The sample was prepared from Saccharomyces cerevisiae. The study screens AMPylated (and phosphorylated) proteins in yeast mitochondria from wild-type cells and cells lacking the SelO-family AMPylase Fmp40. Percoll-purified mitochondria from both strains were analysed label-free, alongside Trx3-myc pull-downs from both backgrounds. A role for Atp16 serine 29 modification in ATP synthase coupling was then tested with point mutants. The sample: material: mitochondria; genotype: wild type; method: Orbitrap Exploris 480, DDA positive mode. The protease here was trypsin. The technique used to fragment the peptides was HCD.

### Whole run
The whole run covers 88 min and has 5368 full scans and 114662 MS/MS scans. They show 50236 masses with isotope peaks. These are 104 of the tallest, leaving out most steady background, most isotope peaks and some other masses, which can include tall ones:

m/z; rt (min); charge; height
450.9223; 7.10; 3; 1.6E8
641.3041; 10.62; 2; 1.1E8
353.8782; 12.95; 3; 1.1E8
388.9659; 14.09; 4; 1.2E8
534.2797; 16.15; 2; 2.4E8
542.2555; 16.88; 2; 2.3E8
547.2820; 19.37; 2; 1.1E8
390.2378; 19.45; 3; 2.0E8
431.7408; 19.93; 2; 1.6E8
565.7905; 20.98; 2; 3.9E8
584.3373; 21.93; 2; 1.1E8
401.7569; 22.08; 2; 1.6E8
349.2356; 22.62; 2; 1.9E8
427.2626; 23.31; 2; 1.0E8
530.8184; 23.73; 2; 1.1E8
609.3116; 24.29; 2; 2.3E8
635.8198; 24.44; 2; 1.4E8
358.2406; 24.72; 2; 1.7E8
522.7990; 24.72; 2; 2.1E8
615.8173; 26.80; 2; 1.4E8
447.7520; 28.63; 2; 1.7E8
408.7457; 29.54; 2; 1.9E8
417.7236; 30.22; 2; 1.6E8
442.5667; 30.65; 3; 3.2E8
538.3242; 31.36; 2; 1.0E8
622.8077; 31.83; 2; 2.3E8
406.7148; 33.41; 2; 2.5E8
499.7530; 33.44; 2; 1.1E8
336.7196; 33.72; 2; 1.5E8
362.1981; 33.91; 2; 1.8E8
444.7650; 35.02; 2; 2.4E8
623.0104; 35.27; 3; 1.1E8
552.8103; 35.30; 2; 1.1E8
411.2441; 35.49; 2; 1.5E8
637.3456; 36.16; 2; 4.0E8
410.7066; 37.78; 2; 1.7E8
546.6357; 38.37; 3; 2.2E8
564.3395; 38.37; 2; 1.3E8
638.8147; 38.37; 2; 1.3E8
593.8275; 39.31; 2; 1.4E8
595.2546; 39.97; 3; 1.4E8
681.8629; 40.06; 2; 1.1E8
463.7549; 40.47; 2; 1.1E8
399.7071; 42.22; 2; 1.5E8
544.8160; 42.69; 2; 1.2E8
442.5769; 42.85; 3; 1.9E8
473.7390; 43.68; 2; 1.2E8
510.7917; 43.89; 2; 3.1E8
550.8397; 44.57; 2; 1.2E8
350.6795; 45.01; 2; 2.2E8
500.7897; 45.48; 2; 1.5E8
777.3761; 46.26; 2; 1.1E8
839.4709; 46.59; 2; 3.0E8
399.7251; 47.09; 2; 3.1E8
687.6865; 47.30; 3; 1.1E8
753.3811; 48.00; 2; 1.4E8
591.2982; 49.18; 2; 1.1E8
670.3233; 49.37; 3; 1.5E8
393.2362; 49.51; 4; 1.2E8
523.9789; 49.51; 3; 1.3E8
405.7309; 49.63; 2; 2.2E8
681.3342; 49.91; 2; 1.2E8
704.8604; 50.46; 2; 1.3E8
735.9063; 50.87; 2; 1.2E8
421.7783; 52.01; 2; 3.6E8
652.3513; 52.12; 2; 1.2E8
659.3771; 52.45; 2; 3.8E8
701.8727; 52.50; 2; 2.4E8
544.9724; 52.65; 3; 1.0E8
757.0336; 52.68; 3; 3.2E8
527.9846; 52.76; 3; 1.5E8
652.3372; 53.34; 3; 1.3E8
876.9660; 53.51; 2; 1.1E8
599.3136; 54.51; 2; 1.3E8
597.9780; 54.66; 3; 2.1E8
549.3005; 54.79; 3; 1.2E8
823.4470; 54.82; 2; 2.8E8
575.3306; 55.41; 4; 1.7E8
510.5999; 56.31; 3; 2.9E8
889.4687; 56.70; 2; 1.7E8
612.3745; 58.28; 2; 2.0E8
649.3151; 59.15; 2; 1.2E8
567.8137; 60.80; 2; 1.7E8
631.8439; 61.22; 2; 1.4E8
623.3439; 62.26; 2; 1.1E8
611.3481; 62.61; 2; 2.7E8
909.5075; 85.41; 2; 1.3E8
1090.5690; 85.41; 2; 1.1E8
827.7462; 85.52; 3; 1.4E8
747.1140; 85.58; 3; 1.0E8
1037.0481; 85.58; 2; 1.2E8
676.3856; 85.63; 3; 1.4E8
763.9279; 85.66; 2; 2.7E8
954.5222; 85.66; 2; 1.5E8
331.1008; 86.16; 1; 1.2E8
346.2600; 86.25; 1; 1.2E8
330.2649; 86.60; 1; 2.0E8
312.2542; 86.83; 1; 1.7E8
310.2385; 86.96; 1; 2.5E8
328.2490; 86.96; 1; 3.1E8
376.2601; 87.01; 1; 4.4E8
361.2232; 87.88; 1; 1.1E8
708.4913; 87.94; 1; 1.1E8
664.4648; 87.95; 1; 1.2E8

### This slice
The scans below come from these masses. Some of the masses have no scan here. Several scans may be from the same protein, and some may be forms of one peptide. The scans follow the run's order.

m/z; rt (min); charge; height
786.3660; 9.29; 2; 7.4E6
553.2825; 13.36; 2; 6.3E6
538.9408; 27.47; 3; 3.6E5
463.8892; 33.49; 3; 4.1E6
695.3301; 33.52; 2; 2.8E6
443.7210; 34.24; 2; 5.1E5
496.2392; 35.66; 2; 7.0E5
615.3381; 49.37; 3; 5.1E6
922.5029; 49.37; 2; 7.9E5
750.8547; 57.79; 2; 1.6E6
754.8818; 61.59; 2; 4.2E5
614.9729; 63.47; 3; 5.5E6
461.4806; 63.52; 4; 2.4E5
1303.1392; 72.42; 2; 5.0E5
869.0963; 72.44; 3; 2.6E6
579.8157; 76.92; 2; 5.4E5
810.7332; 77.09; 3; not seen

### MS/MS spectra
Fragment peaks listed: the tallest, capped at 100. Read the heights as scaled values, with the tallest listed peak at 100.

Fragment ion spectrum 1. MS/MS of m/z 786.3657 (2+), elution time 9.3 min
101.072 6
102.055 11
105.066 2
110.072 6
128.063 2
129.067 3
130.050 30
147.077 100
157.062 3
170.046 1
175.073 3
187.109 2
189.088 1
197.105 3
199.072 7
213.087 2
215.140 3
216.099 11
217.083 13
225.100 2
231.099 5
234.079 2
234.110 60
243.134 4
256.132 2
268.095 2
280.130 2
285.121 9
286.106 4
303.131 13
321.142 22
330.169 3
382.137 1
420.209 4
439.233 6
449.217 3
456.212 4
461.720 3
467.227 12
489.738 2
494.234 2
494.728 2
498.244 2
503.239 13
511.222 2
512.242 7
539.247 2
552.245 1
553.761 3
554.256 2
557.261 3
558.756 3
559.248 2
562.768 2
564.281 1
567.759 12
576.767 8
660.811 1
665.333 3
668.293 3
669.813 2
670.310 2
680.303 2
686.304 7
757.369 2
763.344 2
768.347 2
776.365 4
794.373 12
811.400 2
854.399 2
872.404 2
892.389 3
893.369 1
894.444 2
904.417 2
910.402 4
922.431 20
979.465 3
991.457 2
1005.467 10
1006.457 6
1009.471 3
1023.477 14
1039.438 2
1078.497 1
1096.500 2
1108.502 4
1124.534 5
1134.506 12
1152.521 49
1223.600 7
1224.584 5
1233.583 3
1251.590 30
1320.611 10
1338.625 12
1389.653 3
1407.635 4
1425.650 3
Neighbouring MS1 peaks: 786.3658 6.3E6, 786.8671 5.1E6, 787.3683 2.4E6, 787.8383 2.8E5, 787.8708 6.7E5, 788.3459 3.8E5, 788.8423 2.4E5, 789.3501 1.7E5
Peak labels:
101.072  Imm-Q
102.055  Imm-E
110.072  Imm-H
129.067  y1-H2O
130.050  y1-NH3
147.077  y1
157.062  int SS-H2O
175.073  int SS
187.109  int VS
197.105  int SH-CO
213.087  int TE-H2O
215.140  a2
216.099  y2-H2O
217.083  y2-NH3
225.100  int SH
231.099  int TE
234.110  y2
243.134  b2
303.131  y3-H2O
321.142  y3
330.169  b3
420.209  y4
439.233  a4
449.217  b4-H2O
456.212  int PTEQ
461.720  b8++
467.227  b4
503.239  b9-H2O++
512.242  b9++
557.261  int PTEQT
564.281  b5
567.759  b10-H2O++
576.767  b10++
660.811  b12-H2O++
665.333  b6
669.813  b12++
670.310  b12++ isotope
686.304  int PTEQTE
776.365  b7-H2O
794.373  b7
904.417  b8-H2O
922.431  b8
1005.467  b9-H2O
1006.457  b9-NH3
1023.477  b9
1124.534  a10
1134.506  b10-H2O
1152.521  b10
1223.600  a11
1233.583  b11-H2O
1251.590  b11
1320.611  b12-H2O
1338.625  b12
1407.635  b13-H2O
1425.650  b13
Putative peptide: LESHPTEQTEVSSQ
Probability correct: 0.99
Alternative assignments: none
Protein: Large ribosomal subunit protein mL67 (MHR1, Q06630)

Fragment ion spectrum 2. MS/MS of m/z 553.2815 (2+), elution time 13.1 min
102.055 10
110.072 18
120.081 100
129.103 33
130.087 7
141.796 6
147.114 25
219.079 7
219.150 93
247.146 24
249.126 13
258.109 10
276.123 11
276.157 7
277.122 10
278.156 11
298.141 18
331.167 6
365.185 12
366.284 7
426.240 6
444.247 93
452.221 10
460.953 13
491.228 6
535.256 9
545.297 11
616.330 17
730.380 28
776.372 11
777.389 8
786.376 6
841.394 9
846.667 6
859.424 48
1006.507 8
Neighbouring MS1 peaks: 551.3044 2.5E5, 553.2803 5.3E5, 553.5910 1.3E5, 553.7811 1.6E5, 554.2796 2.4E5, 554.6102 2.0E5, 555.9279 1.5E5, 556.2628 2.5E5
Peak labels:
102.055  Imm-E
120.081  Imm-F
129.103  y1-H2O
130.087  y1-NH3
147.114  y1
219.150  a2
247.146  b2
249.126  int FE-CO
276.157  y2
277.122  int FE
298.141  int PAE
426.240  y4-H2O
444.247  y4
545.297  y5
616.330  y6
730.380  y7
859.424  y8
Putative peptide: VFENATPAEK
Probability correct: 0.99
Alternative assignments: none
Protein: Large ribosomal subunit protein mL67 (MHR1, Q06630)

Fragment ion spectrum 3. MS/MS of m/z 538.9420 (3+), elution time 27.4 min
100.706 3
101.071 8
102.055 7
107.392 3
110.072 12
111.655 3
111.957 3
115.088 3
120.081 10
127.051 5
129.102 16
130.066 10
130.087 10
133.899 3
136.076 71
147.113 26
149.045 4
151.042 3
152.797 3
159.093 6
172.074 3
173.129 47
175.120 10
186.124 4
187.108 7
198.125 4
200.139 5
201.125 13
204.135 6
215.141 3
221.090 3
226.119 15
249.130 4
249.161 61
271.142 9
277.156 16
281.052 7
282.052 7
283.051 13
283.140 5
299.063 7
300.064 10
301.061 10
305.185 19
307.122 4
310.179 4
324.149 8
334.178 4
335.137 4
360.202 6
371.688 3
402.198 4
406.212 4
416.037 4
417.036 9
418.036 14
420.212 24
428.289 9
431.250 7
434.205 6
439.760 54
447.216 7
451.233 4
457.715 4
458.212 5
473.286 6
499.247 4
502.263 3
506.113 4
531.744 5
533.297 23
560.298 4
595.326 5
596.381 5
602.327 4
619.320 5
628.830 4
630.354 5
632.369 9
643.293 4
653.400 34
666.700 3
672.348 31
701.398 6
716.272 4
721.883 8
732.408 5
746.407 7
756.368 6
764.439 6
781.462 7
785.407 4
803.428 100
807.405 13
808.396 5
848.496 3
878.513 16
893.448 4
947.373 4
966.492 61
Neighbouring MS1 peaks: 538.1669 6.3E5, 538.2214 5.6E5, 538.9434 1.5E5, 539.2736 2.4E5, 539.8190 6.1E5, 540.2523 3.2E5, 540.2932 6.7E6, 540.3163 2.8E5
Peak labels:
102.055  Imm-E
110.072  Imm-H
120.081  Imm-F
175.120  y1
360.202  y3
457.715  b8++
473.286  y4
560.298  y9++
602.327  y5
628.830  y10++
672.348  y11++
701.398  y6
721.883  y12++
Putative peptide: GDVSHRFDVEIANR
Probability correct: 0.90
Alternative assignments: none
Protein: Putative redox protein FMP46, mitochondrial (FMP46, P36141)

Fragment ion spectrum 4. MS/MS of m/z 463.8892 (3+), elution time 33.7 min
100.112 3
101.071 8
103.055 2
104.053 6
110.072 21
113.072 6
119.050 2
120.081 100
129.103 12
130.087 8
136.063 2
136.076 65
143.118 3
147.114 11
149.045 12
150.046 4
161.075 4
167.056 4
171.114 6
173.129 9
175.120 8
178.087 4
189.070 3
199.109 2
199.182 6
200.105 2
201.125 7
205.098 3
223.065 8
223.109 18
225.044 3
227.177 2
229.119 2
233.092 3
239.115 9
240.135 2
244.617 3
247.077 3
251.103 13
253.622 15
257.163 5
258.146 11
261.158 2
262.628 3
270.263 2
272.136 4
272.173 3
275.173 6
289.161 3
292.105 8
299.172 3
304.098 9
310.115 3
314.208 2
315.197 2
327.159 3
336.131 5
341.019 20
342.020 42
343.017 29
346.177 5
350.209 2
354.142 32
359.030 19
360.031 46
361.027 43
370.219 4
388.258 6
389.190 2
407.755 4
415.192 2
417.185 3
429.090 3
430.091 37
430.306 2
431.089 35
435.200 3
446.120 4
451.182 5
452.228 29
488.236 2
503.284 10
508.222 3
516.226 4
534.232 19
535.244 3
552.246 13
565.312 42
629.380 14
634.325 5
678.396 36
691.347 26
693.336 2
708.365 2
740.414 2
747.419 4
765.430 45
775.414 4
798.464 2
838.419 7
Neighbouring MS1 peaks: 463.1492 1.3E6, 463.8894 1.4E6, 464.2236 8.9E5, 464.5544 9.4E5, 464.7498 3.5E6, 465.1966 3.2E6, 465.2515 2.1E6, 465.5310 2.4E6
Peak labels:
101.071  Imm-Q
104.053  Imm-M
110.072  Imm-H
120.081  Imm-F
129.103  y1-H2O
130.087  y1-NH3
147.114  y1
239.115  b2
257.163  y2-H2O
258.146  y2-NH3
275.173  y2
304.098  int GMD
336.131  b3-H2O
346.177  y6++
354.142  b3
388.258  y3
417.185  int GMDL
503.284  y4
534.232  b5-H2O
552.246  b5
634.325  y5
691.347  y6
838.419  y7
Putative peptide: HTDPTFGMDLQK
Probability correct: 0.99
Alternative assignments: none
Protein: Putative redox protein FMP46, mitochondrial (FMP46, P36141)

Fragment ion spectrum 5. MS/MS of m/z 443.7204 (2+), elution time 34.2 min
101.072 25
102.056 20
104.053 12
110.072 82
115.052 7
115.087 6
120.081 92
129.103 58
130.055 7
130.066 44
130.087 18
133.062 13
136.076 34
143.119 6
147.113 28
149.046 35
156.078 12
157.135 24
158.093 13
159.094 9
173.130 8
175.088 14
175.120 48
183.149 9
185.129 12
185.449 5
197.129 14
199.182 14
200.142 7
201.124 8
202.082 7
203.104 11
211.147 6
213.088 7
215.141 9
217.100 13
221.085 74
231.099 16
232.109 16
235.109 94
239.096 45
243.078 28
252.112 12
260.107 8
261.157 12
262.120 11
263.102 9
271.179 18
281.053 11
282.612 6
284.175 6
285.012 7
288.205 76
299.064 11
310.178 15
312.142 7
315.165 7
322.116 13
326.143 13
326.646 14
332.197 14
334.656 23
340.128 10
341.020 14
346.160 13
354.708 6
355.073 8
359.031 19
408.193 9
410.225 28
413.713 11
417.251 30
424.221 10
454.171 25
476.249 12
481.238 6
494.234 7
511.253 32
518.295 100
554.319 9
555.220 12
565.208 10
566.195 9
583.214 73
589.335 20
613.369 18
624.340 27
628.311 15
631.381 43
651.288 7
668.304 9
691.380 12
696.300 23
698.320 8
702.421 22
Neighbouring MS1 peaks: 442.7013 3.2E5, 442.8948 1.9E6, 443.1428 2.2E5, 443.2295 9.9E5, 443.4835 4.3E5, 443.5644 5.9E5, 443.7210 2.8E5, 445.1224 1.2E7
Peak labels:
120.081  Imm-F
129.103  y1-H2O
130.087  y1-NH3
136.076  Imm-Y
147.113  y1
235.109  a2
263.102  b2
310.178  y2
424.221  y3
494.234  y4-NH3
511.253  y4
624.340  y5
Putative peptide: DFISNYK
Probability correct: 0.95
Alternative assignments: none
Protein: Mitochondrial COX1 translation regulator PET309 (PET309, P32522)

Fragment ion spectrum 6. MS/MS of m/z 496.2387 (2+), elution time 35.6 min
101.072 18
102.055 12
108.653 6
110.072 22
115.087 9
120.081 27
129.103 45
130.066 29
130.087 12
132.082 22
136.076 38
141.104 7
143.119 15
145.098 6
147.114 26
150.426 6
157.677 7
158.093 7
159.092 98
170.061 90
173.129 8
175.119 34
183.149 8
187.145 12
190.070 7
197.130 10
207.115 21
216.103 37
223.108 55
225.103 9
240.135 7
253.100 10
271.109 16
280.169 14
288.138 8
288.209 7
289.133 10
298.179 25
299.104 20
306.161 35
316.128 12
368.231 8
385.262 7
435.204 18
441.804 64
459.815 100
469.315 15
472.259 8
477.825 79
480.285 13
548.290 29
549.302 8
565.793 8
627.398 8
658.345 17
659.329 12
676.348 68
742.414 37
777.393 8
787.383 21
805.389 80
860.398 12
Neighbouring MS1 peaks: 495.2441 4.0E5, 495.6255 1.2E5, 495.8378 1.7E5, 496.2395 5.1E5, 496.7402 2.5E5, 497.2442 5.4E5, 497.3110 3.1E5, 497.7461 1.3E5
Peak labels:
101.072  Imm-Q
102.055  Imm-E
158.093  y1-NH3
159.092  Imm-W
175.119  y1
288.138  a2
289.133  y2-NH3
306.161  y2
316.128  b2
435.204  y3
548.290  y4
676.348  y5
787.383  y6-H2O
805.389  y6
Putative peptide: WEQIEMR
Probability correct: 0.99
Alternative assignments: none
Protein: Mitochondrial COX1 translation regulator PET309 (PET309, P32522)

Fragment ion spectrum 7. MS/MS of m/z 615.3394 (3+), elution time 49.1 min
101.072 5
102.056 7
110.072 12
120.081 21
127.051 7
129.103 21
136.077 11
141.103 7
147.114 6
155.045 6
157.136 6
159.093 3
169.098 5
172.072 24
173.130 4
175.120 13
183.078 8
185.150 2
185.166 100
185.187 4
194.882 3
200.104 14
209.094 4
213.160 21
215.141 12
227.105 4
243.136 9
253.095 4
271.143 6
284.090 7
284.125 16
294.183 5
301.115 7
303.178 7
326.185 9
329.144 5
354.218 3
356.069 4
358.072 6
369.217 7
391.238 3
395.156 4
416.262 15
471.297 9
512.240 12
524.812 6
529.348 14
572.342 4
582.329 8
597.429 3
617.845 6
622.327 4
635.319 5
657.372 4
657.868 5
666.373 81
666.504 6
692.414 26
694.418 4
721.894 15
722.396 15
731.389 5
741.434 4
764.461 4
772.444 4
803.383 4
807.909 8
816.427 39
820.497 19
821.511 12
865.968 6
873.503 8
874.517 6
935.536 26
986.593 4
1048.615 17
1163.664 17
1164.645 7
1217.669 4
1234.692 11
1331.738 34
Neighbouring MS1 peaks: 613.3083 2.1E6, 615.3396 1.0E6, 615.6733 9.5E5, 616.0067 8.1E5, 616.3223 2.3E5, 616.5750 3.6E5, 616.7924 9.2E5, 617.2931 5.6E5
Peak labels:
101.072  Imm-Q
102.056  Imm-E
136.077  Imm-Y
141.103  int PA-CO
169.098  int PA
172.072  int GN
175.120  y1
185.166  a2
209.094  int EP-H2O
213.160  b2
227.105  int EP
271.143  int VGN
284.125  int PAD
301.115  int GNE
303.178  y2
416.262  y3
512.240  int PADID
524.812  y8++
529.348  y4
582.329  y9++
617.845  y10++
657.372  y11-H2O++
657.868  y11-NH3++
666.373  y11++
692.414  y5
721.894  y12-H2O++
722.396  y12-H2O++ isotope
807.909  y14-NH3++
816.427  y14++
820.497  y6
865.968  y15++
935.536  y7
1048.615  y8
1163.664  y9
1217.669  y10-NH3
1234.692  y10
1331.738  y11
Putative peptide: LVGNEPADIDKYIIQR
Probability correct: 0.99
Alternative assignments: none
Protein: Putative redox protein FMP46, mitochondrial (FMP46, P36141)

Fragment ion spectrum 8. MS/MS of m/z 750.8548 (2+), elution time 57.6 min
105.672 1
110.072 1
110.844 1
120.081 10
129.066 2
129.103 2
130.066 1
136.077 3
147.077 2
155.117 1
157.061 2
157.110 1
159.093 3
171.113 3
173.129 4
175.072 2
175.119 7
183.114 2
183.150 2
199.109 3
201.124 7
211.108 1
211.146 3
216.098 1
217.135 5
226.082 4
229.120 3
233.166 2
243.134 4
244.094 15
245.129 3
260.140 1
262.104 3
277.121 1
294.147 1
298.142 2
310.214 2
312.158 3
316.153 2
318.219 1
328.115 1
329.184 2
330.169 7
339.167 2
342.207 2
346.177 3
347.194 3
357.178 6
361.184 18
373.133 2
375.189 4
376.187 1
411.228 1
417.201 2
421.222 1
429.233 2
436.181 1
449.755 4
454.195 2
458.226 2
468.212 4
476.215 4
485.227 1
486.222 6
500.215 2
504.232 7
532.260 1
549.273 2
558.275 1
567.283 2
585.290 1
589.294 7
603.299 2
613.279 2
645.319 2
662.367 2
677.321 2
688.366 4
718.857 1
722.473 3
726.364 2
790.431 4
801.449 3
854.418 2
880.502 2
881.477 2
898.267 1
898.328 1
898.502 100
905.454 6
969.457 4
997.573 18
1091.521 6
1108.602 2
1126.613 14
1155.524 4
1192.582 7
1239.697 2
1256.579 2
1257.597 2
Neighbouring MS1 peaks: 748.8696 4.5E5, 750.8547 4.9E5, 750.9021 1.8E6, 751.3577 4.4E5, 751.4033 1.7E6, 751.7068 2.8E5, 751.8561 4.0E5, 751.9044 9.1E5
Peak labels:
120.081  Imm-F
136.077  Imm-Y
157.110  y1-H2O
159.093  Imm-W
175.119  y1
217.135  a2
245.129  b2
346.177  b3
421.222  y3-CH4SO
485.227  y3
532.260  b4
613.279  y4
645.319  y10-CH4SO++
662.367  y5-CH4SO
677.321  y10++
718.857  parent-CH4SO++
726.364  y5
854.418  y6
905.454  y7-CH4SO
969.457  y7
1155.524  y8
1192.582  y9-CH4SO
1256.579  y9
Putative peptide: FPTWDQLQYM[+15.9949]R
Probability correct: 0.90
Alternative assignments: none
Protein: Putative redox protein FMP46, mitochondrial (FMP46, P36141)

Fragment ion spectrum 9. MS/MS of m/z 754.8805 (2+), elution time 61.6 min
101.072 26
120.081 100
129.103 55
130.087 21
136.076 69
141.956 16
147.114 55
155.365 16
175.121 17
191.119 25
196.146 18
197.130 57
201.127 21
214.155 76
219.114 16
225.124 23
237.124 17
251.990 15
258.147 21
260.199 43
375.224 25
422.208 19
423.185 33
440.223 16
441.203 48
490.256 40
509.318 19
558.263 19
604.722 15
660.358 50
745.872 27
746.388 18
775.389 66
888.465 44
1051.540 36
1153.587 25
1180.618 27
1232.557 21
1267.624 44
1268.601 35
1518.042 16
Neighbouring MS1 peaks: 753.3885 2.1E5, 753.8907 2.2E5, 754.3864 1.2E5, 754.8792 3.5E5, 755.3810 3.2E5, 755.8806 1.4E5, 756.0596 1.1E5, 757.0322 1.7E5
Peak labels:
101.072  a1
129.103  y1-H2O
130.087  y1-NH3
136.076  Imm-Y
147.114  y1
214.155  a2
225.124  b2-NH3
260.199  y2
375.224  y3
440.223  b4-H2O
441.203  b4-NH3
490.256  y4
660.358  y6
745.872  parent-H2O++
775.389  y7
888.465  y8
1051.540  y9
1232.557  b11-NH3
1267.624  y11
Putative peptide: QLDTYLDGIDDLK
Probability correct: 0.99
Alternative assignments: none
Protein: Mitochondrial COX1 translation regulator PET309 (PET309, P32522)

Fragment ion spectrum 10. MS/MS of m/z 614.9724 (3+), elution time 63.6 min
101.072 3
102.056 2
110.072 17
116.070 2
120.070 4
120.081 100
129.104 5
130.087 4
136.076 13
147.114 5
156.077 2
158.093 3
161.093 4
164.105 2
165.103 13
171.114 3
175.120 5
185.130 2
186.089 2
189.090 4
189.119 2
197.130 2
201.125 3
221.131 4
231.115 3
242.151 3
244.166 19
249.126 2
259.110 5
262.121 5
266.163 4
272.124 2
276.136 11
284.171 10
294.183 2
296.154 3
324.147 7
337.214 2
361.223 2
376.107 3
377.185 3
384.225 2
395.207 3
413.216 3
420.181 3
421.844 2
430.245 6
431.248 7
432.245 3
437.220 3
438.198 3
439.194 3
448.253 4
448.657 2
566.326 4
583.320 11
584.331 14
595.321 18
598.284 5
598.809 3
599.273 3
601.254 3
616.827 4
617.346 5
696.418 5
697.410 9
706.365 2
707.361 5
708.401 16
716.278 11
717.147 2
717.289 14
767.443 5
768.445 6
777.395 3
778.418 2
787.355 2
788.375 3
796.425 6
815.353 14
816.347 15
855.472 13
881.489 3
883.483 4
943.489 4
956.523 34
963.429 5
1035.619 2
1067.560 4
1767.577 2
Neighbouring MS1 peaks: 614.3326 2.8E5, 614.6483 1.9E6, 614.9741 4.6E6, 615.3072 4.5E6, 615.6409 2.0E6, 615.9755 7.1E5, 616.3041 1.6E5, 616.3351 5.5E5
Peak labels:
102.056  Imm-E
110.072  Imm-H
120.081  Imm-F
129.104  y1-H2O
130.087  y1-NH3
136.076  Imm-Y
147.114  y1
242.151  int ALG
266.163  y2-H2O
284.171  y2
296.154  a2
324.147  b2
384.225  y7++
395.207  y3-H2O
413.216  y3
420.181  b3-H2O
432.245  y8-H2O++
437.220  int GLEH
583.320  y5
601.254  b4
696.418  y6
716.278  b5
767.443  y7
787.355  a6
815.353  b6
881.489  y8
Putative peptide: HWNYDVFNALGLEHK
Probability correct: 0.99
Alternative assignments: none
Protein: Large ribosomal subunit protein mL67 (MHR1, Q06630)

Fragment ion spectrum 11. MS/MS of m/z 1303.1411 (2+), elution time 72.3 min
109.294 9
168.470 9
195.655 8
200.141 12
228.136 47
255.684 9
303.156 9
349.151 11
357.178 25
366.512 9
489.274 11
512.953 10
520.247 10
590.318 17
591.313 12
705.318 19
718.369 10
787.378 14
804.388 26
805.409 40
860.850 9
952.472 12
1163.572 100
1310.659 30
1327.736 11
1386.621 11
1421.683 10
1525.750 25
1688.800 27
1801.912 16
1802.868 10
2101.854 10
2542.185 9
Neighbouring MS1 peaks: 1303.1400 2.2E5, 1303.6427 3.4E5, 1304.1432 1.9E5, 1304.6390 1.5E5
Peak labels:
200.141  a2
228.136  b2
349.151  int YGQ
357.178  b3
489.274  y4
520.247  b4
590.318  y5
705.318  b6
718.369  y6
787.378  b7-NH3
804.388  b7
805.409  y7
952.472  y8
1163.572  y10
1310.659  y11
1421.683  y12-NH3
1525.750  y13
1688.800  y14
1801.912  y15
Putative peptide: NLEYGQVLYSQFPNFSQTQVDK
Probability correct: 0.99
Alternative assignments: none
Protein: Large ribosomal subunit protein mL67 (MHR1, Q06630)

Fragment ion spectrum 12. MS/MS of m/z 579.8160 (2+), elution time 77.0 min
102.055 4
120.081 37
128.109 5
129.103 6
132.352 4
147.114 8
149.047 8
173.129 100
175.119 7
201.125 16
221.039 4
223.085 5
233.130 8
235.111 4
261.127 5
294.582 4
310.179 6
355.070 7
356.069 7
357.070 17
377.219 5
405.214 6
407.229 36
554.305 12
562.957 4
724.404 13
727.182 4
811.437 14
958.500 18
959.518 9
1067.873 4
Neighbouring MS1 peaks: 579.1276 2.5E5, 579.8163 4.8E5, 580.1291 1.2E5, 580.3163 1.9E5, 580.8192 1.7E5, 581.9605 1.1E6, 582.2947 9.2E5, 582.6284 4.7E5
Peak labels:
120.081  Imm-F
129.103  y1-H2O
147.114  y1
173.129  a2
201.125  b2
233.130  int PY-CO
235.111  int FS
261.127  int PY
310.179  y2
405.214  int IFSG
407.229  y3
554.305  y4
724.404  y6
811.437  y7
958.500  y8
Putative peptide: SIFSGLFPYK
Probability correct: 0.99
Alternative assignments: none
Protein: Mitochondrial COX1 translation regulator PET309 (PET309, P32522)

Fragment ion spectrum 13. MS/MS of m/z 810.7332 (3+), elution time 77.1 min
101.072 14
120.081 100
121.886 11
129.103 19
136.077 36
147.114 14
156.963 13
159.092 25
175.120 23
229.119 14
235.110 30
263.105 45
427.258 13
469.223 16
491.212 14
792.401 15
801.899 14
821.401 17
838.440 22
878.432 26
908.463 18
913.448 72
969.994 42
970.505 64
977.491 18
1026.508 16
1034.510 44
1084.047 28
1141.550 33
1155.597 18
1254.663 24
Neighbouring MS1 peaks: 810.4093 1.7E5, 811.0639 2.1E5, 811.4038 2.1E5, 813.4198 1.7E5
Peak labels:
101.072  Imm-Q
120.081  Imm-F
136.077  Imm-Y
159.092  Imm-W
175.120  y1
229.119  int VE
235.110  a2
263.105  b2
469.223  y3
491.212  b4
821.401  y6-NH3
838.440  y6
913.448  y14++
969.994  y15++
970.505  y15++ isotope
1034.510  y16++
1084.047  y17++
1141.550  y18++
Putative peptide: FDVEIANRFPTWDQLQYMR as its M+1 isotope
Probability correct: 0.90
Alternative assignments: none
Protein: Putative redox protein FMP46, mitochondrial (FMP46, P36141)

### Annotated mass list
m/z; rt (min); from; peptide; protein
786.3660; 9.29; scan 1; LESHPTEQTEVSSQ; MHR1
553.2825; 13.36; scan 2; VFENATPAEK; MHR1
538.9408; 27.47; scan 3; GDVSHRFDVEIANR; FMP46
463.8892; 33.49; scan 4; HTDPTFGMDLQK; FMP46
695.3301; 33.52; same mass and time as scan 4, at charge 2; HTDPTFGMDLQK; FMP46
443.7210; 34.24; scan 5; DFISNYK; PET309
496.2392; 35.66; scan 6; WEQIEMR; PET309
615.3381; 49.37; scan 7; LVGNEPADIDKYIIQR; FMP46
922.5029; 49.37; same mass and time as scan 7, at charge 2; LVGNEPADIDKYIIQR; FMP46
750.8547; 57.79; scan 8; FPTWDQLQYM[+15.9949]R; FMP46
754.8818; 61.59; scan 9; QLDTYLDGIDDLK; PET309
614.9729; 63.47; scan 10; HWNYDVFNALGLEHK; MHR1
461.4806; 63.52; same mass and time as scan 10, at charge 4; HWNYDVFNALGLEHK; MHR1
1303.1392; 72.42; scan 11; NLEYGQVLYSQFPNFSQTQVDK; MHR1
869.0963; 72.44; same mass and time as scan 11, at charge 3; NLEYGQVLYSQFPNFSQTQVDK; MHR1
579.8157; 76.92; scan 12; SIFSGLFPYK; PET309
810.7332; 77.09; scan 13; FDVEIANRFPTWDQLQYMR as its M+1 isotope; FMP46

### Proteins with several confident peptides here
- Scans 1, 2, 10 and 11: 4 peptides of Large ribosomal subunit protein mL67 (MHR1, Q06630). These scans cover residues 31-52, 144-153, 177-191 and 213-226 of its 226 residues.
- Scans 3, 4, 7, 8 and 13: 5 peptides of Putative redox protein FMP46, mitochondrial (FMP46, P36141). These scans cover residues 36-60, 85-96 and 117-132 of its 133 residues.
- Scans 5, 6, 9 and 12: 4 peptides of Mitochondrial COX1 translation regulator PET309 (PET309, P32522). These scans cover residues 772-781, 896-908, 916-922 and 939-945 of its 965 residues.